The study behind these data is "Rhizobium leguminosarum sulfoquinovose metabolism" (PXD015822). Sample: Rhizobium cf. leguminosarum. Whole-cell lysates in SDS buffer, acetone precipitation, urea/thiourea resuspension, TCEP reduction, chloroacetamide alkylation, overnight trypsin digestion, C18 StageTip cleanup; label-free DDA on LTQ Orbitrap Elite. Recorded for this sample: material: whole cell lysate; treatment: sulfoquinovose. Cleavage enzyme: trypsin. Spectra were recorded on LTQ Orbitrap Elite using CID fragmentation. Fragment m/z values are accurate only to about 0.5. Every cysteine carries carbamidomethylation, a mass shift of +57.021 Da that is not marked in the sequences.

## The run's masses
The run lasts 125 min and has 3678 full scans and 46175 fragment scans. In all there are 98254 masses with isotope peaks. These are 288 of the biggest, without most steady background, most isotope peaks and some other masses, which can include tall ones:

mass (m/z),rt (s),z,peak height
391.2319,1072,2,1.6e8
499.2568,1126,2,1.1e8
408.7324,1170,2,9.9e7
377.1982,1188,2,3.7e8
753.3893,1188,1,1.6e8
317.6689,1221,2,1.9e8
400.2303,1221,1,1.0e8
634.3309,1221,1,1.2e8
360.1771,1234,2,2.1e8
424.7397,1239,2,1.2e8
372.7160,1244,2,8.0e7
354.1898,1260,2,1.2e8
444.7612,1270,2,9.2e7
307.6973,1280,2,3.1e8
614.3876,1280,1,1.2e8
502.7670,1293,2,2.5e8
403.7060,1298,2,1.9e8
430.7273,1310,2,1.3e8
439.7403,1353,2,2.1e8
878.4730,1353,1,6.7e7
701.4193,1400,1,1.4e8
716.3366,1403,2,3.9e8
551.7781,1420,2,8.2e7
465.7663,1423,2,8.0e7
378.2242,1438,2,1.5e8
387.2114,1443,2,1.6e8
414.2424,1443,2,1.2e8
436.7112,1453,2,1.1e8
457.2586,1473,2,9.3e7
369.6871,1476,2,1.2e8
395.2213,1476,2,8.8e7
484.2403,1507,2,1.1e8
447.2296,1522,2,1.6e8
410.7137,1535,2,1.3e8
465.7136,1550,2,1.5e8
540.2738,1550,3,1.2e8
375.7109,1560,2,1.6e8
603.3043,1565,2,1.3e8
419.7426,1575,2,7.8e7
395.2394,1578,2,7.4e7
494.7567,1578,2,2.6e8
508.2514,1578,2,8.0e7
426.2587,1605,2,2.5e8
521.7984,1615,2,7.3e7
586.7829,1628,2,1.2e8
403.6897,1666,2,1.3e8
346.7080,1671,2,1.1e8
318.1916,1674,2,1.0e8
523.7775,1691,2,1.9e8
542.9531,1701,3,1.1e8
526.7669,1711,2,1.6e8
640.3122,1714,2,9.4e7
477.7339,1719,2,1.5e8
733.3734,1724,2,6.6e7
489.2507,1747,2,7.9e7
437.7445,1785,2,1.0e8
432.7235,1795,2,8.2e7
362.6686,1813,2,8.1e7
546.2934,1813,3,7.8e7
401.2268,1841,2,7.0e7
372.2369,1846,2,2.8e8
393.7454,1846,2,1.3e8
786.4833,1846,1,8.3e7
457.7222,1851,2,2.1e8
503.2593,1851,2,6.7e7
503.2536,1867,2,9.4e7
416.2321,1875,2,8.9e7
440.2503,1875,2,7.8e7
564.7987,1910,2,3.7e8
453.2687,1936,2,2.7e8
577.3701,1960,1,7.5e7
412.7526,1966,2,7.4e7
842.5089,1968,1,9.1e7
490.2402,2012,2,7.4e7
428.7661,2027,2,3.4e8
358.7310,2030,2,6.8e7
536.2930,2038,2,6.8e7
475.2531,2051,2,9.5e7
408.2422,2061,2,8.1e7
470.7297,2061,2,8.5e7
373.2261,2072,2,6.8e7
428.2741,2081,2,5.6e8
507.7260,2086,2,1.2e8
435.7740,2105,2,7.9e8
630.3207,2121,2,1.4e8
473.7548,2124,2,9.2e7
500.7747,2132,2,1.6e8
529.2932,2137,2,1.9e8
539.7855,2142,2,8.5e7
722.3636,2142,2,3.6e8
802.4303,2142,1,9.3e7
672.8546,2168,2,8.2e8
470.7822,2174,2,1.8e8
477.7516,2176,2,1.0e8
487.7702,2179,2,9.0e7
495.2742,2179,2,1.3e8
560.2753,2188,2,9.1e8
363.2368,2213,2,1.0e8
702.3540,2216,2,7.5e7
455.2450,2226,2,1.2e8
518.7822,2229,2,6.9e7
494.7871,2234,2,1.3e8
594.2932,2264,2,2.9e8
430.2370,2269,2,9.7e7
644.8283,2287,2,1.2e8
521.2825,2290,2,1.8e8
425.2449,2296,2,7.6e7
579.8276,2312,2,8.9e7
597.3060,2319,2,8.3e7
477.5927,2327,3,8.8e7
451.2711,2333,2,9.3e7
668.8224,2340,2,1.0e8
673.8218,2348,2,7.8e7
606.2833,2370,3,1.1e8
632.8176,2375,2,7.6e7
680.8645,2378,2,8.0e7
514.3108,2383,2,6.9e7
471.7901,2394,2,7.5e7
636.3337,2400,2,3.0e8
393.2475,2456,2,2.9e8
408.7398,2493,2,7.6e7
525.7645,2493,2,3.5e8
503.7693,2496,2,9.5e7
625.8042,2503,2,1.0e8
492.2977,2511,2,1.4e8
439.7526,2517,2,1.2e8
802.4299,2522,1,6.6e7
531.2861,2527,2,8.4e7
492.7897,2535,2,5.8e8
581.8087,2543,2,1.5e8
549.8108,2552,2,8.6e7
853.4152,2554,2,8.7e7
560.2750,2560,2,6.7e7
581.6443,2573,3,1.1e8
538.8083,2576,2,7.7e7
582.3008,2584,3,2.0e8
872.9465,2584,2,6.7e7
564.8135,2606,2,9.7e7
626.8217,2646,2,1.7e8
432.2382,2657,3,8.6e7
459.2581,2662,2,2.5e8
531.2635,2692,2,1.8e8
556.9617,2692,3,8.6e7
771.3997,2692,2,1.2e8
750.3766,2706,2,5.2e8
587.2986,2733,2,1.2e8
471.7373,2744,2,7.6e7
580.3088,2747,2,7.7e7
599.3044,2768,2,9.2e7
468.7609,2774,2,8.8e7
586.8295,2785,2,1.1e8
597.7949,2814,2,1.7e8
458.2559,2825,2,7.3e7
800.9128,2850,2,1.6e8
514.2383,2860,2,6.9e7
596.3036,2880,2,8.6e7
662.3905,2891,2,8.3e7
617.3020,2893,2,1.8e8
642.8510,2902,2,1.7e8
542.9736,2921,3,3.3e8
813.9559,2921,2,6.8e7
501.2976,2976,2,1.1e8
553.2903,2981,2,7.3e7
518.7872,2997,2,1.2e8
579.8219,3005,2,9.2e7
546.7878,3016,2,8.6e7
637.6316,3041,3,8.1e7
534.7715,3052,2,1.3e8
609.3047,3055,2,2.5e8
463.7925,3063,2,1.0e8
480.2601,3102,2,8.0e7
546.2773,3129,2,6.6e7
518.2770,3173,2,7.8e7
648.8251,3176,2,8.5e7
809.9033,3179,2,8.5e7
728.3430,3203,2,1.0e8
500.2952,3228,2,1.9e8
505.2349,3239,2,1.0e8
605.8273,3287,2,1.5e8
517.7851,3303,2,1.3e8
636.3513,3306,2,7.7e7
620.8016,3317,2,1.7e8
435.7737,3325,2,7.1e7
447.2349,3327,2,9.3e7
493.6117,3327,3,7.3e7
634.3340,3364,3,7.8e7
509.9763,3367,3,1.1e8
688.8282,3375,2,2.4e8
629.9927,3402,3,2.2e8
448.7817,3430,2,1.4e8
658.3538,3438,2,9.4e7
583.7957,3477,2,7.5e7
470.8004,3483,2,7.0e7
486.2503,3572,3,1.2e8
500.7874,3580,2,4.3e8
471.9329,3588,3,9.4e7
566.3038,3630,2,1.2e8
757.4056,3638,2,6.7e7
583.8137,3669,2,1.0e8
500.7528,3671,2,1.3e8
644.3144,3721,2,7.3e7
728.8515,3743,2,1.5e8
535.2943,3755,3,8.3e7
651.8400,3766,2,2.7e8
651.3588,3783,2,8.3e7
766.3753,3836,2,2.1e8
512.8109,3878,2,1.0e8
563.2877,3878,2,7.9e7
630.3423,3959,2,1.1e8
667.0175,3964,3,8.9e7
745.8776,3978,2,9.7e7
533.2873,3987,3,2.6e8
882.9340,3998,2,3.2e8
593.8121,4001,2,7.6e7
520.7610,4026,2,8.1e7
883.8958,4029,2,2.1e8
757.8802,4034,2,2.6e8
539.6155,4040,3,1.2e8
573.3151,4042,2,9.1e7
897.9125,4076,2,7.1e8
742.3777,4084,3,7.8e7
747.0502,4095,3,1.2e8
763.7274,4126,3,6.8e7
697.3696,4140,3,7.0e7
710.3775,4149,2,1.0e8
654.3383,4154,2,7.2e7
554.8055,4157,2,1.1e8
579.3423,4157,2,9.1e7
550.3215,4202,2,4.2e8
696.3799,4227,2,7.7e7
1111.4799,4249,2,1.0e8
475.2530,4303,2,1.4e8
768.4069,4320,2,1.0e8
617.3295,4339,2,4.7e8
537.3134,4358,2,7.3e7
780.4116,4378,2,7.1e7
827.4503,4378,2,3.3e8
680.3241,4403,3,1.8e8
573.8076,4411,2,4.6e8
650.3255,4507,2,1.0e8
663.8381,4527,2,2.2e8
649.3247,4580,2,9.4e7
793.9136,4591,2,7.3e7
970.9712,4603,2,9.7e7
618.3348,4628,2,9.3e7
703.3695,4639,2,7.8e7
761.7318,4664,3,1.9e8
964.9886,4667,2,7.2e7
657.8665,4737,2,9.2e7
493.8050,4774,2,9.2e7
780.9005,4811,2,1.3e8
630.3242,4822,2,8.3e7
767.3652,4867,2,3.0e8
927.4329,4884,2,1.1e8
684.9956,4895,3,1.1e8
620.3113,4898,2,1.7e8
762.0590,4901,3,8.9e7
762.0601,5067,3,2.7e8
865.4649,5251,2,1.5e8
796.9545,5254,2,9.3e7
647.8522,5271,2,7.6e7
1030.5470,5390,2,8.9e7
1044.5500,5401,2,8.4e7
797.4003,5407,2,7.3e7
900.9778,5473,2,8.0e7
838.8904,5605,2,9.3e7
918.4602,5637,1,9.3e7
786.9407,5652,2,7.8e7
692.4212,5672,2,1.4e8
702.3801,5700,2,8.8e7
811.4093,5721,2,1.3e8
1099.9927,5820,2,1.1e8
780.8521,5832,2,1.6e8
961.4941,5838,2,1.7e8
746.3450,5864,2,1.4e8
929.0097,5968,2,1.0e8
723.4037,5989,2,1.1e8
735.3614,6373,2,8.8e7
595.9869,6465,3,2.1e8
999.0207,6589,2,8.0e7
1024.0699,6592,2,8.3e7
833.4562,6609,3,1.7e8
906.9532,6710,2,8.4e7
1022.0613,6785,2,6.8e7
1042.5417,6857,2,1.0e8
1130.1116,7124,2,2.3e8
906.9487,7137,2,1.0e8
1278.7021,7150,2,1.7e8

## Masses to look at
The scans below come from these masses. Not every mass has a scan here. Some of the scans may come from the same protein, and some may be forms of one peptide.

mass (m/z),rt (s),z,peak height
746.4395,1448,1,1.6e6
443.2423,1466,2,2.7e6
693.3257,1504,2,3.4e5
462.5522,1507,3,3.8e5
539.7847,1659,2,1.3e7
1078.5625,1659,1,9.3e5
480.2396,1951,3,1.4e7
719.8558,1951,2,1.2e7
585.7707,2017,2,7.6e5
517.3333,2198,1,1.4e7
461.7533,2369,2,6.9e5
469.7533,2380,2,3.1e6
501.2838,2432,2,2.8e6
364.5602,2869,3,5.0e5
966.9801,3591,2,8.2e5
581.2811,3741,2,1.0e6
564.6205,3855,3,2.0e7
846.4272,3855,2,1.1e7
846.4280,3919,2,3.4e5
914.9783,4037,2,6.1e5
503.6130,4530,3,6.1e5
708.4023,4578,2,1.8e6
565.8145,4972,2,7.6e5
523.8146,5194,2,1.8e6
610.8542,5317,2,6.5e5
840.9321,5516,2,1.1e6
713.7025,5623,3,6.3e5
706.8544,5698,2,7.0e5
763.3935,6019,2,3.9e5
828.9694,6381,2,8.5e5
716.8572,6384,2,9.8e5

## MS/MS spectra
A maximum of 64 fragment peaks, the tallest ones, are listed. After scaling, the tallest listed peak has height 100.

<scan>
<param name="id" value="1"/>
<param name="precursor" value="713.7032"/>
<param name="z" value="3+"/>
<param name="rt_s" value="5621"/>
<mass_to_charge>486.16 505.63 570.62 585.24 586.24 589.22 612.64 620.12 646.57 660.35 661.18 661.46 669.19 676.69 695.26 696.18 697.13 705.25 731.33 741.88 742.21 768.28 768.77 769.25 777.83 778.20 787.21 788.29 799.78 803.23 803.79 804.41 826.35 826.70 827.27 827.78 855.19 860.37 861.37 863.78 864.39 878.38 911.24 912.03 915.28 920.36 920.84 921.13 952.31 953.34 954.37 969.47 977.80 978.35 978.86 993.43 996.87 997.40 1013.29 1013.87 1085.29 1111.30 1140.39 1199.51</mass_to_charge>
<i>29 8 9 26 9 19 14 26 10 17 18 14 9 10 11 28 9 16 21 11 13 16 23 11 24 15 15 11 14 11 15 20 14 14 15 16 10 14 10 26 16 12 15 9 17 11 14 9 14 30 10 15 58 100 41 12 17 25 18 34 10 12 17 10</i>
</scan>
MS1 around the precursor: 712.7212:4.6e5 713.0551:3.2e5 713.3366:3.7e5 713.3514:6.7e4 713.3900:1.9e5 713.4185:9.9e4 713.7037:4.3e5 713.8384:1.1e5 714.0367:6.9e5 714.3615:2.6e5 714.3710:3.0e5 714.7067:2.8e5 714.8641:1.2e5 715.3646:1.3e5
Annotation: 486.16 y4, 585.24 y5 +V, 787.21 y7 +SD, 915.28 y8 +Q, 741.88 y13++, 863.78 y15++ +ED, 920.36 y16++ +L, 978.35 y17++ +D, 1013.87 y18++ +A, 1111.30 b10, 612.64 b11++ +L, 676.69 b12++ +Q, 777.83 b14++ +SD, 827.27 b15++ +V, 996.87 b18++ +PEL, 586.24 y5 iso1
Ranked matches: {"LADLEDVHAFLQSDVPELK": "99%"}
From: Transcription-repair-coupling factor (mfd, A0A7M3DUT9, Rhizobium leguminosarum)

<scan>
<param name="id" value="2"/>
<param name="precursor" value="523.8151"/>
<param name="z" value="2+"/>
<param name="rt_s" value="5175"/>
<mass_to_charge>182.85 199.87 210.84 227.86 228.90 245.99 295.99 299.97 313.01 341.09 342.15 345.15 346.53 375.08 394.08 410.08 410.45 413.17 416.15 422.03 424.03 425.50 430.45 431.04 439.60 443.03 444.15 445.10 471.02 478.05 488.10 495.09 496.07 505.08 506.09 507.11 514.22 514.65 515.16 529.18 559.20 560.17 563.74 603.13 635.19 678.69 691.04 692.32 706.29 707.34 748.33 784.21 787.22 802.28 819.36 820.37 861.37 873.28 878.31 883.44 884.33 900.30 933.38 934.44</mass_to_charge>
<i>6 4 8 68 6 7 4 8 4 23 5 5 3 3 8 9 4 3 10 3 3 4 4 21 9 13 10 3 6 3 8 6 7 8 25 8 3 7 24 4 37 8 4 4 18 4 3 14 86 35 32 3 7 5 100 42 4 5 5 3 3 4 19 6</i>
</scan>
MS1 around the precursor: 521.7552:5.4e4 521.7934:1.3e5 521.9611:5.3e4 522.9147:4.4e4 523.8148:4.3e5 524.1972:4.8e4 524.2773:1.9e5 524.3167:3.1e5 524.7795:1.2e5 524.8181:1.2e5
Annotation: 245.99 y2 +VK, 345.15 y3 +V, 444.15 y4 +V, 559.20 y5 +D, 706.29 y6 +F, 819.36 y7 +I, 410.08 y7++, 933.38 y8 +N, 227.86 b2 +IN, 341.09 b3 +I, 488.10 b4 +F, 603.13 b5 +D, 900.30 b8 +VVV, 784.21 b7-NH3, 883.44 b8-NH3, 313.01 a3, 445.10 y4 iso1, 560.17 y5 iso1, 707.34 y6 iso1, 820.37 y7 iso1, 934.44 y8 iso1
Ranked matches: {"INIFDVVVK": "99%"}
From: Transcription-repair-coupling factor (mfd, A0A7M3DUT9, Rhizobium leguminosarum)

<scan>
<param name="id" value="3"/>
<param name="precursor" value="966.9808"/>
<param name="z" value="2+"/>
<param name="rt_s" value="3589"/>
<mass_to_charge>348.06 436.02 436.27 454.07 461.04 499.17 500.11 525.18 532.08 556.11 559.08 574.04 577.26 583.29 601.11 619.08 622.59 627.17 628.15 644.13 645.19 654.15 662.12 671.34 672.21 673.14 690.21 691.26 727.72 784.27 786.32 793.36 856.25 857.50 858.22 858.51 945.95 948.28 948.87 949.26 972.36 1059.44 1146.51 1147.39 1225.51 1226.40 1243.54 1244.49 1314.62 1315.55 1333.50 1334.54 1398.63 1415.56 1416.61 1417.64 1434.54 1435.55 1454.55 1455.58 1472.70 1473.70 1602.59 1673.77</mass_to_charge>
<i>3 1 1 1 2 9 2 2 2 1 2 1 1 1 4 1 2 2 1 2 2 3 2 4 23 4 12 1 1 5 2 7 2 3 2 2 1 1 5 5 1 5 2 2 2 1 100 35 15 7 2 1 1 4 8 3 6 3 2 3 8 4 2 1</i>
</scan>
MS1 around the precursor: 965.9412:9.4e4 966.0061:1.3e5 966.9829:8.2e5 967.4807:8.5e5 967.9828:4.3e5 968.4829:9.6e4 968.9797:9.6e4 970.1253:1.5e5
Annotation: 499.17 y5, 671.34 y7 +AT, 786.32 y8 +D, 857.50 y9 +A, 1059.44 y11 +SD, 1146.51 y12 +S, 1243.54 y13 +P, 1314.62 y14 +A, 1415.56 y15 +T, 1472.70 y16 +G, 793.36 y17++ +L, 348.06 b3 +FAE, 690.21 b7, 1333.50 b14, 1434.54 b15 +T, 1225.51 y13-H2O, 1455.58 y16-NH3, 784.27 y17-H2O++, 601.11 b6-H2O, 672.21 b7-H2O, 1416.61 b15-H2O, 673.14 b7-H2O iso1, 691.26 b7 iso1, 1226.40 y13-H2O iso1, 1244.49 y13 iso1, 1334.54 b14 iso1, 1417.64 b15-H2O iso1, 1435.55 b15 iso1, 1473.70 y16 iso1
Ranked matches: {"FAELGTAPSSDADATPAALK": "99%"}
From: Tripartite tricarboxylate transporter substrate binding protein BugD (A4U53_21745, A0A179BSS0, Rhizobium leguminosarum)

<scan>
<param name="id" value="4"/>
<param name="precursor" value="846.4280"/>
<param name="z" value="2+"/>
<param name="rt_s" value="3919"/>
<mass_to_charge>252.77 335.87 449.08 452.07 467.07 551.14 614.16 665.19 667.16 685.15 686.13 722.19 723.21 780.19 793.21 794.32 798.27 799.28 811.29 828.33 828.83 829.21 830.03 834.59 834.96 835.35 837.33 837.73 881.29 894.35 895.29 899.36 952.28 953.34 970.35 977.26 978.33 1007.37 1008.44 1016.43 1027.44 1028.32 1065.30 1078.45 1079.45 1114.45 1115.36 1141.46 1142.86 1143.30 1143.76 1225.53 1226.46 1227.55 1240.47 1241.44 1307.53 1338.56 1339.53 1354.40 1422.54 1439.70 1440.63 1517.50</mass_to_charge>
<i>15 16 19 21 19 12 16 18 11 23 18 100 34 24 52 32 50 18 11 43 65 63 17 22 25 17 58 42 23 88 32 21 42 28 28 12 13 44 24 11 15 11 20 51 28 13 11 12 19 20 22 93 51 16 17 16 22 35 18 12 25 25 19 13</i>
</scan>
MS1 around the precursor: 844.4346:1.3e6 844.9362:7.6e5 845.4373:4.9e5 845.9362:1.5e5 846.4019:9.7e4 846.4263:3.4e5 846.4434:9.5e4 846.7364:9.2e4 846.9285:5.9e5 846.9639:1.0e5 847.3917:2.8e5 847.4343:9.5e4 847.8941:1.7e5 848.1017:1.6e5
Annotation: 452.07 y3 +NYR, 551.14 y4 +V, 665.19 y5 +N, 722.19 y6 +G, 793.21 y7 +A, 894.35 y8 +T, 1007.37 y9 +L, 1078.45 y10 +A, 1225.53 y11 +F, 1338.56 y12 +I, 1439.70 y13 +T, 467.07 b4, 614.16 b5 +F, 685.15 b6 +A, 798.27 b7 +L, 899.36 b8 +T, 970.35 b9 +A, 1027.44 b10 +G, 1141.46 b11 +N, 1240.47 b12 +V, 1354.40 b13 +N, 1517.50 b14 +Y, 449.08 b4-H2O, 667.16 b6-H2O, 881.29 b8-H2O, 952.28 b9-H2O, 837.33 p-H2O++, 723.21 y6 iso1, 794.32 y7 iso1, 799.28 b7 iso1, 895.29 y8 iso1, 953.34 b9-H2O iso1, 1008.44 y9 iso1, 1028.32 b10 iso1, 1079.45 y10 iso1, 1226.46 y11 iso1, 1241.44 b12 iso1, 1339.53 y12 iso1, 1440.63 y13 iso1
Ranked matches: {"DHTIFALTAGNVNYR": "99%"}
From: Large ribosomal subunit protein bL27 (rpmA, B5ZUD9, Rhizobium leguminosarum)

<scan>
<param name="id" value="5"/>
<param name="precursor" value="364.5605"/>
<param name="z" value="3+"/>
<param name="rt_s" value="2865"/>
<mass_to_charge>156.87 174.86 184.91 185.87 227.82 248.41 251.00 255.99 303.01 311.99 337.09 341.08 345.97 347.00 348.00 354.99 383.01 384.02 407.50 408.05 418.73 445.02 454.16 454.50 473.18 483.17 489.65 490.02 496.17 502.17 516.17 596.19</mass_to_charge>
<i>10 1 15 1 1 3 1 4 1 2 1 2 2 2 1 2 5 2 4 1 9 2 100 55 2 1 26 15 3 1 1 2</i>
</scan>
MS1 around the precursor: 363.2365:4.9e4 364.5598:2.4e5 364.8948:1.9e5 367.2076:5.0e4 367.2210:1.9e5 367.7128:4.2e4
Annotation: 383.01 y3 +AHR, 496.17 y4 +I, 248.41 y4++, 418.73 y8++, 454.16 y9++ +A, 489.65 y10++ +A, 184.91 b2 +LA, 255.99 b3 +A, 483.17 b6 +LGG, 596.19 b7 +L, 354.99 b8++ +I, 345.97 b8-H2O++, 341.08 a4, 384.02 y3 iso1
Ranked matches: {"LAALGGLIAHR": "99%"}
From: Transcription-repair-coupling factor (mfd, A0A7M3DUT9, Rhizobium leguminosarum)

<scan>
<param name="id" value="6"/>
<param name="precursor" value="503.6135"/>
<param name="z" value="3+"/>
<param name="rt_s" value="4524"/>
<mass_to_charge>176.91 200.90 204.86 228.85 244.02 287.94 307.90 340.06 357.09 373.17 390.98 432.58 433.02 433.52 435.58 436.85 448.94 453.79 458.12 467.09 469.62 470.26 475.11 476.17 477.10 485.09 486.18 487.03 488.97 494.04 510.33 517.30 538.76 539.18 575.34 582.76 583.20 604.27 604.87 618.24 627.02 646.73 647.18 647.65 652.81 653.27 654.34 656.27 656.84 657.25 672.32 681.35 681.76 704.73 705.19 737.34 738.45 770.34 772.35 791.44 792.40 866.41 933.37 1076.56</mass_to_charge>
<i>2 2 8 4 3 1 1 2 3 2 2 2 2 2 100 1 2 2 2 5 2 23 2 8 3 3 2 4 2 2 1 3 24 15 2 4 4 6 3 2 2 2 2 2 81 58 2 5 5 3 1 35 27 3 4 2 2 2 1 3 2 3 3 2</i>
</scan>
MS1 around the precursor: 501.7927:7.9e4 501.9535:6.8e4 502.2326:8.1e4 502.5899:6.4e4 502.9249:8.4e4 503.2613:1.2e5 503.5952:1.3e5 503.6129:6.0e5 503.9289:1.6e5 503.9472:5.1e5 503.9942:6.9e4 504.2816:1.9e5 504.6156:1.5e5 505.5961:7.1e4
Annotation: 373.17 y3 +LLK, 866.41 y7, 538.76 y9++ +PI, 604.27 y10++ +M, 652.81 y11++ +P, 681.35 y12++ +G, 433.02 b4
Ranked matches: {"FGPMPIEVQHLLK": "99%"}
From: Transcription-repair-coupling factor (mfd, A0A7M3DUT9, Rhizobium leguminosarum)

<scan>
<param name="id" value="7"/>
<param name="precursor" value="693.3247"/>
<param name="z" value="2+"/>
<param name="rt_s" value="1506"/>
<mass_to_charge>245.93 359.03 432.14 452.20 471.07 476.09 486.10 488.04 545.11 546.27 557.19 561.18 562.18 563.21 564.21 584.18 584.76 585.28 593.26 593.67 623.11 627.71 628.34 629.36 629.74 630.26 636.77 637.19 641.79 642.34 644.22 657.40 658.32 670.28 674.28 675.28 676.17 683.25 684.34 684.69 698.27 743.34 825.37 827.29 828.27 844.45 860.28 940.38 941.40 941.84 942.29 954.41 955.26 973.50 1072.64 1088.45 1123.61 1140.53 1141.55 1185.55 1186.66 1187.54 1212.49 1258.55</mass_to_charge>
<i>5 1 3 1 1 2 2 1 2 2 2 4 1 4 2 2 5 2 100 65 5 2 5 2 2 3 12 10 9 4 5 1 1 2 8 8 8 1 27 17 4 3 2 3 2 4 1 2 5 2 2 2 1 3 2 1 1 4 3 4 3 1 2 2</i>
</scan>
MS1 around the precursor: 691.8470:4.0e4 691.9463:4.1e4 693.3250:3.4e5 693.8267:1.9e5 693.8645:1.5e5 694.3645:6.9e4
Annotation: 432.14 y4, 561.18 y5 +E, 698.27 y6 +H, 827.29 y7 +E, 941.40 y8 +N, 1185.55 y10 +PF, 593.26 y10++, 636.77 y11++ +S, 825.37 b7, 954.41 b8 +E, 1140.53 b10 +GE, 627.71 y11-H2O++, 684.34 p-H2O++, 562.18 y5 iso1, 828.27 y7 iso1, 955.26 b8 iso1, 1141.55 b10 iso1, 1186.66 y10 iso1
Ranked matches: {"ISPFNEHEGEAR": "99%"}
From: Transcription-repair-coupling factor (mfd, A0A7M3DUT9, Rhizobium leguminosarum)

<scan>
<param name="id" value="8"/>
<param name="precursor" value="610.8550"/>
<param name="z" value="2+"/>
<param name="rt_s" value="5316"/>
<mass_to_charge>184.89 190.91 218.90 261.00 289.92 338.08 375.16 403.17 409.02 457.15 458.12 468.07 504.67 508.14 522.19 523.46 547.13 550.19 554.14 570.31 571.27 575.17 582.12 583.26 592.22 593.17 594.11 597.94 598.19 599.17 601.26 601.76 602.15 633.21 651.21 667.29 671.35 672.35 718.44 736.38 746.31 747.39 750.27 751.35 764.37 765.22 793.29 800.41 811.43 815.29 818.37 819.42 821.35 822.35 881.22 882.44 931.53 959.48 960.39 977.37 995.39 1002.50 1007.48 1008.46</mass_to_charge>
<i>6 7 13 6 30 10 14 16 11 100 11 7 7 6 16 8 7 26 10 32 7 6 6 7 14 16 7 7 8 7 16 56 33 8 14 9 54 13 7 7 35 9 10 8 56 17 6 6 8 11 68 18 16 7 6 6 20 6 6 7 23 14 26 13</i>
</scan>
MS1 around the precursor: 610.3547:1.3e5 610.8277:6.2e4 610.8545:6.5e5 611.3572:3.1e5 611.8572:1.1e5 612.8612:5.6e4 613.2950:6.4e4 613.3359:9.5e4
Annotation: 261.00 y2 +NK, 457.15 y4 +PV, 570.31 y5 +L, 671.35 y6 +T, 818.37 y7 +F, 931.53 y8 +L, 1002.50 y9 +A, 575.17 y10++ +F, 218.90 b2 +AF, 289.92 b3 +A, 403.17 b4 +L, 550.19 b5 +F, 651.21 b6 +T, 764.37 b7 +L, 800.41 y7-H2O, 633.21 b6-H2O, 746.31 b7-H2O, 375.16 a4, 522.19 a5, 736.38 a7, 601.76 p-H2O++, 458.12 y4 iso1, 571.27 y5 iso1, 672.35 y6 iso1, 747.39 b7-H2O iso1, 765.22 b7 iso1, 819.42 y7 iso1
Ranked matches: {"AFALFTLPVNK": "99%"}
From: Transcription-repair-coupling factor (mfd, A0A7M3DUT9, Rhizobium leguminosarum)

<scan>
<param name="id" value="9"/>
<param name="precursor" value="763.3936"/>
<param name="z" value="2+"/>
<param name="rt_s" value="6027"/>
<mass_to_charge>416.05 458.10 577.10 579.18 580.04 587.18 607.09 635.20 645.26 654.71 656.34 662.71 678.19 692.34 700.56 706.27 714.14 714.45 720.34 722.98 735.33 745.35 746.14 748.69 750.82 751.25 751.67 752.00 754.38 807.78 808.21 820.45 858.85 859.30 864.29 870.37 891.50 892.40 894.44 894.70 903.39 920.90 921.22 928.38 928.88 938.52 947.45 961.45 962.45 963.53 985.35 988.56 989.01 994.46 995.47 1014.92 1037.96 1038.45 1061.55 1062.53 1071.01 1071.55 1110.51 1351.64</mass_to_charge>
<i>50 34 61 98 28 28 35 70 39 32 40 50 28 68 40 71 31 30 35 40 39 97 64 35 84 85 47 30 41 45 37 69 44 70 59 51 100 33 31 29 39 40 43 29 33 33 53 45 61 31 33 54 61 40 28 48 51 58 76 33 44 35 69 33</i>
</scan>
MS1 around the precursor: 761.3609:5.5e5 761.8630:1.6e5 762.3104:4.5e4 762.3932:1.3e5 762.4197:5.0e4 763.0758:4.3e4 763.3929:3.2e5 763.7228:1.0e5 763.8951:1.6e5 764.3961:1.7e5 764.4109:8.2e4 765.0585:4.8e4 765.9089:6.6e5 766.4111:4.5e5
Annotation: 579.18 y4, 692.34 y5 +L, 820.45 y6 +Q, 891.50 y7 +A, 1061.55 y9 +GL, 635.20 b6, 706.27 b7 +A, 947.45 b9 +QL, 1110.51 b10 +Y, 1351.64 b12 +QL, 678.19 a7, 754.38 p-H2O++, 580.04 y4 iso1, 892.40 y7 iso1, 1062.53 y9 iso1
Ranked matches: {"ADMFGLAQLYQLR": "99%"}
From: Transcription-repair-coupling factor (mfd, A0A7M3DUT9, Rhizobium leguminosarum)

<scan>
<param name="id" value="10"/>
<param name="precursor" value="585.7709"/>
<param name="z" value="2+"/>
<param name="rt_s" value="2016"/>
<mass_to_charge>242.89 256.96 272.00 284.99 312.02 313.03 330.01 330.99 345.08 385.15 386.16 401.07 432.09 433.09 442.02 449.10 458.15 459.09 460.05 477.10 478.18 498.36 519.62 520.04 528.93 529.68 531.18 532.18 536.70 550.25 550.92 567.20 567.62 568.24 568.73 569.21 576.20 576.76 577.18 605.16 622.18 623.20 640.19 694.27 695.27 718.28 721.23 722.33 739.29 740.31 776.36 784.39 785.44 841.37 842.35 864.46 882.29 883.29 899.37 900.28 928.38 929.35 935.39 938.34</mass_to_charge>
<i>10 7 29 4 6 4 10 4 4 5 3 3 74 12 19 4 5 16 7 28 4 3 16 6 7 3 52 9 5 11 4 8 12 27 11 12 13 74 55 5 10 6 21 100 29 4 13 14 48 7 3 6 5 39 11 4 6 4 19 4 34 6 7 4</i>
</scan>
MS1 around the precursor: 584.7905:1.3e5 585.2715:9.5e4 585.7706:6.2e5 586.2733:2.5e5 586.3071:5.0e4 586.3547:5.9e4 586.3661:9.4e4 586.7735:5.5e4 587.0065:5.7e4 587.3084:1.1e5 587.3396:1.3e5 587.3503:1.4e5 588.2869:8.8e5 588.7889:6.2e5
Annotation: 272.00 y2 +PR, 432.09 y3 +C, 531.18 y4 +V, 694.27 y5 +Y, 841.37 y6 +F, 928.38 y7 +S, 242.89 b3 +GGQ, 330.01 b4 +S, 477.10 b5 +F, 640.19 b6 +Y, 739.29 b7 +V, 899.37 b8 +C, 312.02 b4-H2O, 459.09 b5-H2O, 622.18 b6-H2O, 721.23 b7-H2O, 722.33 b7-NH3, 882.29 b8-NH3, 576.76 p-H2O++, 433.09 y3 iso1, 478.18 b5 iso1, 532.18 y4 iso1, 695.27 y5 iso1, 740.31 b7 iso1, 842.35 y6 iso1, 883.29 b8-NH3 iso1, 900.28 b8 iso1, 929.35 y7 iso1
Ranked matches: {"GGQSFYVCPR": "99%"}
From: Transcription-repair-coupling factor (mfd, A0A7M3DUT9, Rhizobium leguminosarum)

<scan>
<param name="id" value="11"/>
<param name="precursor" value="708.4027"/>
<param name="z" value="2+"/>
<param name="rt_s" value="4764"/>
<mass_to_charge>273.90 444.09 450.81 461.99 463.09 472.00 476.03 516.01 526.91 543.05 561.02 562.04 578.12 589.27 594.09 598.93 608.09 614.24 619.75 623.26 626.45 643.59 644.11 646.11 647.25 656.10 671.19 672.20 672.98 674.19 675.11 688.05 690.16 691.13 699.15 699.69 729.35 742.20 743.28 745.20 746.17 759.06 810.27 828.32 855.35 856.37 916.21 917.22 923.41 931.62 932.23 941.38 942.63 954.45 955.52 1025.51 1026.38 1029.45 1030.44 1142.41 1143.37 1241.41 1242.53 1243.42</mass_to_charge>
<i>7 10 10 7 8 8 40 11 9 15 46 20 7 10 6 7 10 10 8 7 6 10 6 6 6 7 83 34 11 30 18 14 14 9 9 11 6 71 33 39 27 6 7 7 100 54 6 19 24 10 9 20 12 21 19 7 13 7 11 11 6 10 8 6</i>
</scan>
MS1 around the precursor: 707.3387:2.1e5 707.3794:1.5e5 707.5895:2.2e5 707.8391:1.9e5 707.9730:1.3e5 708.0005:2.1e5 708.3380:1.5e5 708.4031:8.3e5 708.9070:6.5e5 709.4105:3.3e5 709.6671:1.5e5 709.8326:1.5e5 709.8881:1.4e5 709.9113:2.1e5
Annotation: 273.90 y2 +VR, 614.24 y5 +NII, 671.19 y6 +G, 742.20 y7 +A, 855.35 y8 +I, 954.45 y9 +V, 1025.51 y10 +A, 461.99 b5, 561.02 b6 +V, 674.19 b7 +I, 745.20 b8 +A, 916.21 b10 +GN, 1029.45 b11 +I, 1142.41 b12 +I, 1241.41 b13 +V, 444.09 b5-H2O, 543.05 b6-H2O, 656.10 b7-H2O, 646.11 a7, 699.15 p-H2O++, 562.04 b6 iso1, 672.20 y6 iso1, 743.28 y7 iso1, 856.37 y8 iso1, 1143.37 b12 iso1, 1242.53 b13 iso1
Ranked matches: {"FGGEAVIAGNIIVR": "50%", "FGGEAVIAGNILVR": "50%"}
From: Large ribosomal subunit protein bL27 (rpmA, B5ZUD9, Rhizobium leguminosarum)

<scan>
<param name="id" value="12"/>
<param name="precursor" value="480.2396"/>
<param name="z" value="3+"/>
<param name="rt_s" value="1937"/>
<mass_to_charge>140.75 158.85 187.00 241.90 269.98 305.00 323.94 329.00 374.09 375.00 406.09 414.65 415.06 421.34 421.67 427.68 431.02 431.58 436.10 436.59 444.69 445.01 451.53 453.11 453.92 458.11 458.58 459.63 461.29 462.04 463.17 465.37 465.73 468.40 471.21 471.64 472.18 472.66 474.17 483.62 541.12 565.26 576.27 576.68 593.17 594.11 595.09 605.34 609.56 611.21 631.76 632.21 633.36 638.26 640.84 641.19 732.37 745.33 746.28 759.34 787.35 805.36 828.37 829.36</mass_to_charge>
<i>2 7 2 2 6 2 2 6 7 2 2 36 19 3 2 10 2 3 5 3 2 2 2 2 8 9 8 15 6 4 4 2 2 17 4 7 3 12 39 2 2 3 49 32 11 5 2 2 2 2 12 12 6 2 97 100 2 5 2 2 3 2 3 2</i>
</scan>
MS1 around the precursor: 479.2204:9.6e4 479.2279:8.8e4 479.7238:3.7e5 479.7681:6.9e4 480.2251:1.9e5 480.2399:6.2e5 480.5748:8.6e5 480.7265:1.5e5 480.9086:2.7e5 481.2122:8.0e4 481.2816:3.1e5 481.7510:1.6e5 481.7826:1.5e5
Annotation: 374.09 y4, 828.37 y9, 414.65 y9++, 576.27 y11++ +WH, 641.19 y12++ +E, 427.68 y12+++, 631.76 y12-H2O++, 269.98 b3-H2O, 593.17 b5-H2O, 375.00 y4 iso1, 594.11 b5-H2O iso1, 829.36 y9 iso1
Ranked matches: {"GTEWHPGSNVGLGK": "90%"}
From: Large ribosomal subunit protein bL27 (rpmA, B5ZUD9, Rhizobium leguminosarum)

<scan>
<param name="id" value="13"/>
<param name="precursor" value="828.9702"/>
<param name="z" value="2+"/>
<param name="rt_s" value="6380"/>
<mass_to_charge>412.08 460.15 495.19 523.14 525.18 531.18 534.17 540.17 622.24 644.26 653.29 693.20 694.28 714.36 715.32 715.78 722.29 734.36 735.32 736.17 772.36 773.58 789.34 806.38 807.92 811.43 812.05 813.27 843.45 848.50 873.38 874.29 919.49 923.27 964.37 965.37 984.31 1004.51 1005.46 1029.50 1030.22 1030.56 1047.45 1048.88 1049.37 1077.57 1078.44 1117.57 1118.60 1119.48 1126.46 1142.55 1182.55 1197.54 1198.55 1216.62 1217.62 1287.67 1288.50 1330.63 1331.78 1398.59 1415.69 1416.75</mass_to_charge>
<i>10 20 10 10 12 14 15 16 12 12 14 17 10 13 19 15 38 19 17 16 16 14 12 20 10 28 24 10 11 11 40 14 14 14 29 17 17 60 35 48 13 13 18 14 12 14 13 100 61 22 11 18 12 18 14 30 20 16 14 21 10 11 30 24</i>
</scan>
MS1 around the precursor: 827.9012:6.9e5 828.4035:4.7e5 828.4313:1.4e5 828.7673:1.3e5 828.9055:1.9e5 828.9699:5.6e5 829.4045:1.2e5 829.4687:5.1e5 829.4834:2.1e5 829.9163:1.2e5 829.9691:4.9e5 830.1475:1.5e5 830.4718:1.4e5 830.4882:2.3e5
Annotation: 460.15 y4, 531.18 y5 +A, 644.26 y6 +L, 772.36 y7 +Q, 873.38 y8 +T, 1004.51 y9 +M, 1117.57 y10 +I, 1216.62 y11 +V, 1287.67 y12 +A, 1415.69 y14 +GA, 540.17 b6, 653.29 b7 +I, 1126.46 b11, 1197.54 b12 +A, 523.14 b6-NH3, 874.29 y8 iso1, 1005.46 y9 iso1, 1118.60 y10 iso1, 1217.62 y11 iso1, 1288.50 y12 iso1, 1416.75 y14 iso1
Ranked matches: {"LQGAAVIMTQLAELAK": "99%"}
From: Transcription-repair-coupling factor (mfd, A0A7M3DUT9, Rhizobium leguminosarum)

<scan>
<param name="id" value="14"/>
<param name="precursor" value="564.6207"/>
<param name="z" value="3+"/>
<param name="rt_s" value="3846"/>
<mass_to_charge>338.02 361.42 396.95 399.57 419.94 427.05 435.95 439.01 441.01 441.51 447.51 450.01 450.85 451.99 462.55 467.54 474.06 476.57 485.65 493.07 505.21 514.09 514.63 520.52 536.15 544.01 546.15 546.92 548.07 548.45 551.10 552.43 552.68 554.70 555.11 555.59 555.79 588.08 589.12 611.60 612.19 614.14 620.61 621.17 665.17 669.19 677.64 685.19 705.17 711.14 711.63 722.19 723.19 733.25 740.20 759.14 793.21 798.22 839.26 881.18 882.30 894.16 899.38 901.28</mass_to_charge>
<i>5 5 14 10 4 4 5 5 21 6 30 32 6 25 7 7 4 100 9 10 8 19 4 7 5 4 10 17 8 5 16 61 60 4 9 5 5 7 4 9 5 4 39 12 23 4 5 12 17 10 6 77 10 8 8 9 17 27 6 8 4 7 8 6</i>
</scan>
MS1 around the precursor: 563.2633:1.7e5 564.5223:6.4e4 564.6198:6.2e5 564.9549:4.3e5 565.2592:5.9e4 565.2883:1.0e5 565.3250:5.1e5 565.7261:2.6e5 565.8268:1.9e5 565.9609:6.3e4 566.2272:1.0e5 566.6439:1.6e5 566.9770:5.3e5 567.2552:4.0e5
The same neutral mass as scan 4, in a different charge state. Recurring here: scan 4's b6, b7, b8, y3, y4, y5, y6 and y7.
Annotation: 338.02 y2 +YR, 451.99 y3 +N, 551.10 y4 +V, 665.17 y5 +N, 722.19 y6 +G, 793.21 y7 +A, 396.95 y7++, 447.51 y8++ +T, 614.14 b5, 685.19 b6 +A, 798.22 b7 +L, 399.57 b7++, 899.38 b8 +T, 450.01 b8++, 485.65 b9++ +A, 514.09 b10++ +G, 620.61 b12++ +NV, 677.64 b13++ +N, 759.14 b14++ +Y, 705.17 y6-NH3, 476.57 b9-H2O++, 611.60 b12-H2O++, 723.19 y6 iso1
Ranked matches: {"DHTIFALTAGNVNYR": "99%"}
From: Large ribosomal subunit protein bL27 (rpmA, B5ZUD9, Rhizobium leguminosarum)

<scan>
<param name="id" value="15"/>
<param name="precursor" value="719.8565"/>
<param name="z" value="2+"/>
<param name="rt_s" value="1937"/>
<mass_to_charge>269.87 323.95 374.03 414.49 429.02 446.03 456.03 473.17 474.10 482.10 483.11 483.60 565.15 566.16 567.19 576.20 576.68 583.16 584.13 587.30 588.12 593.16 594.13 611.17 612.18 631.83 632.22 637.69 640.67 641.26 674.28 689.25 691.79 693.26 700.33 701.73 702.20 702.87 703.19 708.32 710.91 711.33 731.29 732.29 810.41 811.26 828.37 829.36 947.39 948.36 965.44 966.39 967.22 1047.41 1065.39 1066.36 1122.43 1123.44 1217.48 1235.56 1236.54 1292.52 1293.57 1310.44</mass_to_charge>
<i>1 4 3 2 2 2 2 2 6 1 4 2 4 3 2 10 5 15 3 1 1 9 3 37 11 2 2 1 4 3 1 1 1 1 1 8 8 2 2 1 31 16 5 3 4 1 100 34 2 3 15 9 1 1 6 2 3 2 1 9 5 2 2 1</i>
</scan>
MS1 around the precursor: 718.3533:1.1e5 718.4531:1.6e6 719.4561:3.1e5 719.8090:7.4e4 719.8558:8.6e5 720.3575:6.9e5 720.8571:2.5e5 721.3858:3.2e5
Annotation: 473.17 y5, 587.30 y6 +N, 731.29 y8 +GS, 828.37 y9 +P, 965.44 y10 +H, 483.11 y10++, 576.20 y11++ +W, 640.67 y12++ +E, 474.10 b4, 611.17 b5 +H, 1065.39 b10, 1122.43 b11 +G, 1235.56 b12 +L, 1292.52 b13 +G, 810.41 y9-H2O, 947.39 y10-H2O, 593.16 b5-H2O, 446.03 a4, 583.16 a5, 710.91 p-H2O++, 612.18 b5 iso1, 732.29 y8 iso1, 829.36 y9 iso1, 1066.36 b10 iso1, 1123.44 b11 iso1, 1236.54 b12 iso1, 1293.57 b13 iso1
Ranked matches: {"GTEWHPGSNVGLGK": "99%"}
From: Large ribosomal subunit protein bL27 (rpmA, B5ZUD9, Rhizobium leguminosarum)

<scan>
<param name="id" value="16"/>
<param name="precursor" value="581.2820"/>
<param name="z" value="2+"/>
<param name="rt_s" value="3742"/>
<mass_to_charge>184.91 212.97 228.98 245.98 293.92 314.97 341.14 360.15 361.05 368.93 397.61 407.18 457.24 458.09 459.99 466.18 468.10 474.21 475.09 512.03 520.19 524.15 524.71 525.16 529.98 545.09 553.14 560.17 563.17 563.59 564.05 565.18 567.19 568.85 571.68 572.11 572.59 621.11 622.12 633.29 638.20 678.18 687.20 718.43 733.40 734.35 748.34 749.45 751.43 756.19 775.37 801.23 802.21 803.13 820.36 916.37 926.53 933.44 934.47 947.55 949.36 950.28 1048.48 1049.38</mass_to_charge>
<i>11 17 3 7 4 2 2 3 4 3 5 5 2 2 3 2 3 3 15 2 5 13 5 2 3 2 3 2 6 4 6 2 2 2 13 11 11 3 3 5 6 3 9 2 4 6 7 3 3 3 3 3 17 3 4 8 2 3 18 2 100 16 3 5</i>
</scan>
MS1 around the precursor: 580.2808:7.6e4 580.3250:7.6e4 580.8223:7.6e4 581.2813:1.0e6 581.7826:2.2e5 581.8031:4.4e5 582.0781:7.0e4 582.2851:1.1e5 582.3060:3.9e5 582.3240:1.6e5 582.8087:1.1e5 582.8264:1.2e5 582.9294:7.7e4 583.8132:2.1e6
Annotation: 245.98 y2 +AR, 361.05 y3 +D, 524.15 y4 +Y, 687.20 y5 +Y, 802.21 y6 +D, 949.36 y7 +F, 1048.48 y8 +V, 212.97 b2 +LV, 360.15 b3 +F, 475.09 b4 +D, 638.20 b5 +Y, 801.23 b6 +Y, 916.37 b7 +D, 228.98 y2-NH3, 457.24 b4-H2O, 184.91 a2, 572.11 p-H2O++, 803.13 y6 iso1, 950.28 y7 iso1
Ranked matches: {"LVFDYYDAR": "99%"}
From: Transcription-repair-coupling factor (mfd, A0A7M3DUT9, Rhizobium leguminosarum)

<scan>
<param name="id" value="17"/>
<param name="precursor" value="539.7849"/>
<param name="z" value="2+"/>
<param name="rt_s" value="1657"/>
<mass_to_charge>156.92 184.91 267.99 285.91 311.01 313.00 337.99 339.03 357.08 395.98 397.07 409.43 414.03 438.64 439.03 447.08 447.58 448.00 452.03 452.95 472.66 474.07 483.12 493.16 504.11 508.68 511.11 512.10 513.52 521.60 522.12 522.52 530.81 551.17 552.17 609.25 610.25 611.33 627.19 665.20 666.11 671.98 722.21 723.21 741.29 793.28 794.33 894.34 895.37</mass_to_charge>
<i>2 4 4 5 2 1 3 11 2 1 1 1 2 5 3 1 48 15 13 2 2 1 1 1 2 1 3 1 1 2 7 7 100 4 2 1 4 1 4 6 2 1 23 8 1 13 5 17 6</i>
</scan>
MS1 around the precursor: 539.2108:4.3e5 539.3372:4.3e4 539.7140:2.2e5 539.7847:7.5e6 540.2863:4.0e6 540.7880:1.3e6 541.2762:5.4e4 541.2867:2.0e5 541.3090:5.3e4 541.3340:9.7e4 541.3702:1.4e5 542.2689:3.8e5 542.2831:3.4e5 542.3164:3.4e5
Relative to scan 14, this peptide measures about 613.29 Da lighter. Shared peaks include scan 14's y2, y3, y4, y5, y6, y7 and y8++. Shifted by that mass: that scan's b7 to 184.91 (b2 here), b8 to 285.91 (b3 here).
Annotation: 337.99 y2 +YR, 452.03 y3 +N, 551.17 y4 +V, 665.20 y5 +N, 722.21 y6 +G, 793.28 y7 +A, 894.34 y8 +T, 447.58 y8++, 184.91 b2 +AL, 285.91 b3 +T, 357.08 b4 +A, 627.19 b7 +GNV, 741.29 b8 +N, 438.64 y8-H2O++, 267.99 b3-H2O, 339.03 b4-H2O, 511.11 b6-NH3, 610.25 b7-NH3, 530.81 p-H2O++, 452.95 y3 iso1, 512.10 b6-NH3 iso1, 552.17 y4 iso1, 611.33 b7-NH3 iso1, 666.11 y5 iso1, 794.33 y7 iso1, 895.37 y8 iso1
Ranked matches: {"ALTAGNVNYR": "99%"}
From: Large ribosomal subunit protein bL27 (rpmA, B5ZUD9, Rhizobium leguminosarum)

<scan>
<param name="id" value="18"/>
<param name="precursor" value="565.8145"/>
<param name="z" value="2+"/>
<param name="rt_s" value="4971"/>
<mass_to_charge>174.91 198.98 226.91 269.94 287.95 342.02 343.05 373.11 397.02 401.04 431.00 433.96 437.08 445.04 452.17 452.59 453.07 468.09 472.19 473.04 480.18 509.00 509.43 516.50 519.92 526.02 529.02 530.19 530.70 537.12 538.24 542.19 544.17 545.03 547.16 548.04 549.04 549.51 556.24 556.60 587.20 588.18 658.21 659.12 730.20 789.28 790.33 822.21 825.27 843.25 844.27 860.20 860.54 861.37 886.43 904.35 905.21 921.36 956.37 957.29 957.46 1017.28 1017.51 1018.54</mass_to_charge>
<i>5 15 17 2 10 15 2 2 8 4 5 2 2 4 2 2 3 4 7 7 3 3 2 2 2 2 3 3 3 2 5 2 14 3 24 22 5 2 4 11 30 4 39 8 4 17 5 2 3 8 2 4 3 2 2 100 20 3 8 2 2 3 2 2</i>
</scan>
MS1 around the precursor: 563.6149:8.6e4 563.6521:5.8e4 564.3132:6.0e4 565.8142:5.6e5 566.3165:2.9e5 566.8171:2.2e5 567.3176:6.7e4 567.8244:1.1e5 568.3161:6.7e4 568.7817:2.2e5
Annotation: 174.91 y1 +R, 287.95 y2 +I, 401.04 y3 +L, 472.19 y4 +A, 587.20 y5 +D, 658.21 y6 +A, 789.28 y7 +M, 904.35 y8 +D, 1017.28 y9 +L, 226.91 b2 +LL, 342.02 b3 +D, 473.04 b4 +M, 544.17 b5 +A, 730.20 b7 +DA, 843.25 b8 +L, 956.37 b9 +I, 269.94 y2-H2O, 526.02 b5-H2O, 825.27 b8-H2O, 198.98 a2, 445.04 a4, 556.60 p-H2O++, 545.03 b5 iso1, 588.18 y5 iso1, 790.33 y7 iso1, 844.27 b8 iso1, 905.21 y8 iso1, 957.29 b9 iso1
Ranked matches: {"LLDMADALIR": "99%"}
From: Transcription-repair-coupling factor (mfd, A0A7M3DUT9, Rhizobium leguminosarum)

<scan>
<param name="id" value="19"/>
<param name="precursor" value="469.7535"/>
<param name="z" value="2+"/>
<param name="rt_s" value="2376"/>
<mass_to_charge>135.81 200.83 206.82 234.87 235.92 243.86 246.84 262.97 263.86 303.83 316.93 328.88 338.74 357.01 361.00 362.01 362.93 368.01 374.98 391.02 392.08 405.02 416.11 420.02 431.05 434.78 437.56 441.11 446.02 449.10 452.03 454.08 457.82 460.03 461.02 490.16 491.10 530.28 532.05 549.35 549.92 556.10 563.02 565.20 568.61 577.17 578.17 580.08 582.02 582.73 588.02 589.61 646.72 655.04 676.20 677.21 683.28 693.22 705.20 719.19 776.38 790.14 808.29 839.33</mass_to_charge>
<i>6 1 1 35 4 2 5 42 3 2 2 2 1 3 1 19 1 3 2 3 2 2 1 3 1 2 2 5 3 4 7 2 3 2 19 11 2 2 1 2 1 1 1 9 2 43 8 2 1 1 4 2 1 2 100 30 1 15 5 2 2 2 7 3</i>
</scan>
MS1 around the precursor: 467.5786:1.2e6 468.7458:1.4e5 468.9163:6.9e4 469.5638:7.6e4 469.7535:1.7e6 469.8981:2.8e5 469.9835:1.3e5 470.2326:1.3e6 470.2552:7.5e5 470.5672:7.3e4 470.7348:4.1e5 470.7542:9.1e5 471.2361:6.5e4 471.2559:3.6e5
Annotation: 391.02 y3 +M[Oxidation]PK, 490.16 y4 +V, 577.17 y5 +S, 676.20 y6 +V, 839.33 y7 +Y, 420.02 y7++, 262.97 b2 +VY, 362.01 b3 +V, 449.10 b4 +S, 234.87 a2, 135.81 immonium Y, 362.93 b3 iso1, 491.10 y4 iso1, 578.17 y5 iso1
Ranked matches: {"VYVSVM[Oxidation]PK": "99%"}
From: Large ribosomal subunit protein bL27 (rpmA, B5ZUD9, Rhizobium leguminosarum)

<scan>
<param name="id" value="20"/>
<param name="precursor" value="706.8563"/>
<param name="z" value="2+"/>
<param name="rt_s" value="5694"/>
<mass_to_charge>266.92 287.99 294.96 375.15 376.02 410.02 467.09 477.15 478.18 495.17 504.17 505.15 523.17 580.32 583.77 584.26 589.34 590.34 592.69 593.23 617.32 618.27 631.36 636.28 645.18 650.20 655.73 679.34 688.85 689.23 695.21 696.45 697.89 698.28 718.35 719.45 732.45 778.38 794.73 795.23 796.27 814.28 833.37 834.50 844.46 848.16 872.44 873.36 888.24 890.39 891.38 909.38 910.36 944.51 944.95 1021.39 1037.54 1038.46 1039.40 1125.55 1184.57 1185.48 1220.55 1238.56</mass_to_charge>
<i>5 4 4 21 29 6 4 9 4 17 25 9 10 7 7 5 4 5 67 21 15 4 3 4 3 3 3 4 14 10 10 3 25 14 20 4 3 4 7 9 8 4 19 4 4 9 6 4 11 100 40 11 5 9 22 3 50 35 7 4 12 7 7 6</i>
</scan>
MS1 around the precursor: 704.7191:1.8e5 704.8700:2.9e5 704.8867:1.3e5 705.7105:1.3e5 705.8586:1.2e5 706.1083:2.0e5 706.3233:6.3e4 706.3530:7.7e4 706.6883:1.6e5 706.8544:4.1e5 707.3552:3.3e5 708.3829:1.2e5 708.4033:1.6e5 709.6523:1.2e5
Annotation: 375.15 y3 +SIR, 504.17 y4 +E, 617.32 y5 +L, 718.35 y6 +T, 833.37 y7 +D, 890.39 y8 +G, 1037.54 y9 +F, 1184.57 y10 +F, 592.69 y10++, 376.02 b3 +LDF, 523.17 b4 +F, 580.32 b5 +G, 695.21 b6 +D, 796.27 b7 +T, 909.38 b8 +L, 1125.55 b10 +ES, 1238.56 b11 +I, 872.44 y8-H2O, 778.38 b7-H2O, 1220.55 b11-H2O, 495.17 a4, 697.89 p-H2O++, 618.27 y5 iso1, 719.45 y6 iso1, 834.50 y7 iso1, 891.38 y8 iso1, 910.36 b8 iso1, 1185.48 y10 iso1
Ranked matches: {"LDFFGDTLESIR": "99%"}
From: Transcription-repair-coupling factor (mfd, A0A7M3DUT9, Rhizobium leguminosarum)

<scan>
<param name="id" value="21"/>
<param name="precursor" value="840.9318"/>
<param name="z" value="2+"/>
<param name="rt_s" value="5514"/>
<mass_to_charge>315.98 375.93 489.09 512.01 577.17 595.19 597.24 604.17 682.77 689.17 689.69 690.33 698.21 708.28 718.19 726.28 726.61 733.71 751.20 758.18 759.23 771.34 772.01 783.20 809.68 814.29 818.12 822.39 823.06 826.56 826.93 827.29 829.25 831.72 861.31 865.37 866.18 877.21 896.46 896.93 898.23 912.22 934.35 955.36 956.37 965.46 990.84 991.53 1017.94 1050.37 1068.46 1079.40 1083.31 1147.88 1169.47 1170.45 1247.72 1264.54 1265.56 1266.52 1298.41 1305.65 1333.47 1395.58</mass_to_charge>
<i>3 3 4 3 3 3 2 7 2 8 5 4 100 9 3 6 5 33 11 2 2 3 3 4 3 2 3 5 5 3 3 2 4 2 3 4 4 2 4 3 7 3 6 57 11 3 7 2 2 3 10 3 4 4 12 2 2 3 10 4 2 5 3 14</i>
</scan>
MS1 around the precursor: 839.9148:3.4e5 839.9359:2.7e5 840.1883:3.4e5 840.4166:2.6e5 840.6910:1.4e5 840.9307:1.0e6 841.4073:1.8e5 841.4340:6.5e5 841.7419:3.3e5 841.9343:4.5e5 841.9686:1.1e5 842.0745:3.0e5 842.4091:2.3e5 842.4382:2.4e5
Annotation: 489.09 y4, 604.17 y5 +D, 751.20 y6 +F, 898.23 y7 +F, 955.36 y8 +G, 1068.46 y9 +I, 1169.47 y10 +T, 1395.58 y12 +PE, 698.21 y12++, 733.71 y13++ +A, 726.28 b7, 1305.65 b12, 1050.37 y9-H2O, 689.17 y12-H2O++, 595.19 b6-H2O, 708.28 b7-H2O, 956.37 y8 iso1, 1170.45 y10 iso1
Ranked matches: {"LTAPETIGFFDLSNR": "99%"}
From: LPS export ABC transporter permease LptG (A4U53_10025, A0A179B800, Rhizobium leguminosarum)

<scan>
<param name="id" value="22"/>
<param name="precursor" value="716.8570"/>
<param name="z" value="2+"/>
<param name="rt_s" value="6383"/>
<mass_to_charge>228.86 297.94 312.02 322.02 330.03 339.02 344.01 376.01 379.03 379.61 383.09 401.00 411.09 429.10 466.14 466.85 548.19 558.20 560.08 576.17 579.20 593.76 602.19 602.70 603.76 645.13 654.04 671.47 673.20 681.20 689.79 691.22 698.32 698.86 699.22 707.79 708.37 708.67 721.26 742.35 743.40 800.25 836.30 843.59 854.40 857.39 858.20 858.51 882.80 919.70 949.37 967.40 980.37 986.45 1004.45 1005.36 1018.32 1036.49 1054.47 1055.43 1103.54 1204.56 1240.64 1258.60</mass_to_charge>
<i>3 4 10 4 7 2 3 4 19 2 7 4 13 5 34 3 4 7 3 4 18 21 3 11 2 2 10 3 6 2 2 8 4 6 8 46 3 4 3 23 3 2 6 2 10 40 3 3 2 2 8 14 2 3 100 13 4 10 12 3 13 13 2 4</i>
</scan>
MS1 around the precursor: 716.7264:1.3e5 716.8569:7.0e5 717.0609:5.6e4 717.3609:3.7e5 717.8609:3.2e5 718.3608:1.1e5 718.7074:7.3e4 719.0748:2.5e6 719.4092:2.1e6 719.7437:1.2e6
Annotation: 322.02 y2 +FR, 379.03 y3 +G, 466.14 y4 +S, 579.20 y5 +L, 742.35 y6 +Y, 857.39 y7 +D, 1004.45 y8 +F, 1103.54 y9 +V, 1204.56 y10 +T, 602.70 y10++, 330.03 b3 +LDT, 576.17 b5 +VF, 691.22 b6 +D, 854.40 b7 +Y, 967.40 b8 +L, 1054.47 b9 +S, 1258.60 b11 +GF, 986.45 y8-H2O, 593.76 y10-H2O++, 312.02 b3-H2O, 411.09 b4-H2O, 558.20 b5-H2O, 673.20 b6-H2O, 836.30 b7-H2O, 949.37 b8-H2O, 1036.49 b9-H2O, 1240.64 b11-H2O, 548.19 a5, 707.79 p-H2O++, 743.40 y6 iso1, 858.20 y7 iso1, 1005.36 y8 iso1, 1055.43 b9 iso1
Ranked matches: {"LDTVFDYLSGFR": "99%"}
From: Transcription-repair-coupling factor (mfd, A0A7M3DUT9, Rhizobium leguminosarum)

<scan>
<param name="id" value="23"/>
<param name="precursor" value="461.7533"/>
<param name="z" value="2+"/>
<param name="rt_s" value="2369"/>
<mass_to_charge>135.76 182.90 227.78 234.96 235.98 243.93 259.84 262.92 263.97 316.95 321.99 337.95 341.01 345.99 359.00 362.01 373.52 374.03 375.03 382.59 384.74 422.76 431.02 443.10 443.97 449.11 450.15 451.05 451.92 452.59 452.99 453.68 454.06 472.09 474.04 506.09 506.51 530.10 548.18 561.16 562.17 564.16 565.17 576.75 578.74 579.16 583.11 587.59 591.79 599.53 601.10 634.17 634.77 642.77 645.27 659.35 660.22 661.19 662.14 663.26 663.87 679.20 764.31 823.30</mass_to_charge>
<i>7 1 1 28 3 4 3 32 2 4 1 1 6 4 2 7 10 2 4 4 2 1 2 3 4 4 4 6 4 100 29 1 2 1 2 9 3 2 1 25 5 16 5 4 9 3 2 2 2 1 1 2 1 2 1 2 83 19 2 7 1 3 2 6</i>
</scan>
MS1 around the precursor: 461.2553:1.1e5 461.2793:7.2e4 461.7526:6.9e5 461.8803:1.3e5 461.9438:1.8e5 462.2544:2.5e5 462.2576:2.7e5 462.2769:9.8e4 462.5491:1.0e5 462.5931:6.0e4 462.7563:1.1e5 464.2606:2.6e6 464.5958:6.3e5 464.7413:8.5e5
Relative to scan 19, this peptide measures about 16.00 Da lighter. Shared peaks include that scan's b2, b3 and b4. Moved by the same mass: scan 19's y3 to 375.03, y4 to 474.04, y5 to 561.16, y6 to 660.22, y7 to 823.30.
Annotation: 243.93 y2 +PK, 375.03 y3 +M, 474.04 y4 +V, 561.16 y5 +S, 660.22 y6 +V, 823.30 y7 +Y, 262.92 b2 +VY, 362.01 b3 +V, 449.11 b4 +S, 548.18 b5 +V, 679.20 b6 +M, 530.10 b5-H2O, 234.96 a2, 452.59 p-H2O++, 562.17 y5 iso1
Ranked matches: {"VYVSVMPK": "90%"}
From: Large ribosomal subunit protein bL27 (rpmA, B5ZUD9, Rhizobium leguminosarum)

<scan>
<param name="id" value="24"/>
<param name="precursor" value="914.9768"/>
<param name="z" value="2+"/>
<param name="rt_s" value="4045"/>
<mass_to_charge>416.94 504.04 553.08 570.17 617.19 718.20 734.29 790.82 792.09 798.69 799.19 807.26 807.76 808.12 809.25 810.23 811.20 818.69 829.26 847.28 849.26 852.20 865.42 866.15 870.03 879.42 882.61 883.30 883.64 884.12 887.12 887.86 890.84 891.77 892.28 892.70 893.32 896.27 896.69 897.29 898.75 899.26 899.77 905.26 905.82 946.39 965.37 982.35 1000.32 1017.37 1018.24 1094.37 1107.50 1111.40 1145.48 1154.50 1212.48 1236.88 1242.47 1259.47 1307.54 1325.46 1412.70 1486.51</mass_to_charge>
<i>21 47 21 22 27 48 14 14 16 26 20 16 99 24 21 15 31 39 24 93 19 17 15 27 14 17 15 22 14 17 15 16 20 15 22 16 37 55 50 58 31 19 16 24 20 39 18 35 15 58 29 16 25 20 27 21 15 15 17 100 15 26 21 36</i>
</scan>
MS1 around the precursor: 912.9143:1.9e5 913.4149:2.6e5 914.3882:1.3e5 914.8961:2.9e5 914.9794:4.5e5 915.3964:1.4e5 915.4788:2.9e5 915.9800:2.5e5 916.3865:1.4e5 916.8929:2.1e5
Annotation: no ion series assigned
Ranked matches: no peptide assigned

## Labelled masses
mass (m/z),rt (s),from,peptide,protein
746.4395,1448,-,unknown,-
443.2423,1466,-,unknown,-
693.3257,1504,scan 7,ISPFNEHEGEAR,mfd
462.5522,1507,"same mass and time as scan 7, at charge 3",ISPFNEHEGEAR,mfd
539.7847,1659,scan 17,ALTAGNVNYR,rpmA
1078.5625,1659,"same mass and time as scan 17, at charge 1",ALTAGNVNYR,rpmA
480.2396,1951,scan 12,GTEWHPGSNVGLGK,rpmA
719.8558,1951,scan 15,GTEWHPGSNVGLGK,rpmA
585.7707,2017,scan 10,GGQSFYVCPR,mfd
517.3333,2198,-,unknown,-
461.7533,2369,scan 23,VYVSVMPK,rpmA
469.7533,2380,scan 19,VYVSVM[Oxidation]PK,rpmA
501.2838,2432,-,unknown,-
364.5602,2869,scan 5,LAALGGLIAHR,mfd
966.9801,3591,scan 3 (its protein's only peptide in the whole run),FAELGTAPSSDADATPAALK,Tripartite tricarboxylate transporter substrate binding protein BugD (A0A179BSS0) (rests on one peptide)
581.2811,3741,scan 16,LVFDYYDAR,mfd
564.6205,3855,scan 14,DHTIFALTAGNVNYR,rpmA
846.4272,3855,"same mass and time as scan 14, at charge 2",DHTIFALTAGNVNYR,rpmA
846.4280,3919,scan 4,DHTIFALTAGNVNYR,rpmA
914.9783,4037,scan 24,unknown,-
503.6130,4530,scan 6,FGPMPIEVQHLLK,mfd
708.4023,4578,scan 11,FGGEAVIAGNIIVR (I or L uncertain),rpmA
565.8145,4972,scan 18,LLDMADALIR,mfd
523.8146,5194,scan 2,INIFDVVVK,mfd
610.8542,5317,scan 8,AFALFTLPVNK,mfd
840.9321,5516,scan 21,LTAPETIGFFDLSNR,LPS export ABC transporter permease LptG (A0A179B800)
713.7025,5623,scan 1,LADLEDVHAFLQSDVPELK,mfd
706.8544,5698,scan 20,LDFFGDTLESIR,mfd
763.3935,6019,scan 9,ADMFGLAQLYQLR,mfd
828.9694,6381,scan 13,LQGAAVIMTQLAELAK,mfd
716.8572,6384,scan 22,LDTVFDYLSGFR,mfd

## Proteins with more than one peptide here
- Scans 1, 2, 5, 6, 7, 8, 9, 10, 13, 16, 18, 20 and 22: 13 peptides of Transcription-repair-coupling factor (mfd, A0A7M3DUT9, Rhizobium leguminosarum). These scans cover residues 92-102, 186-197, 272-283, 300-308, 352-363, 390-398, 584-593, 832-860, 911-923, 933-943, 1070-1082 and 1152-1167 of its 1167 residues.
- Scans 4, 11, 12, 14, 15, 17, 19 and 23: 5 peptides of Large ribosomal subunit protein bL27 (rpmA, B5ZUD9, Rhizobium leguminosarum). These scans cover residues 26-39, 42-70 and 77-84 of its 89 residues.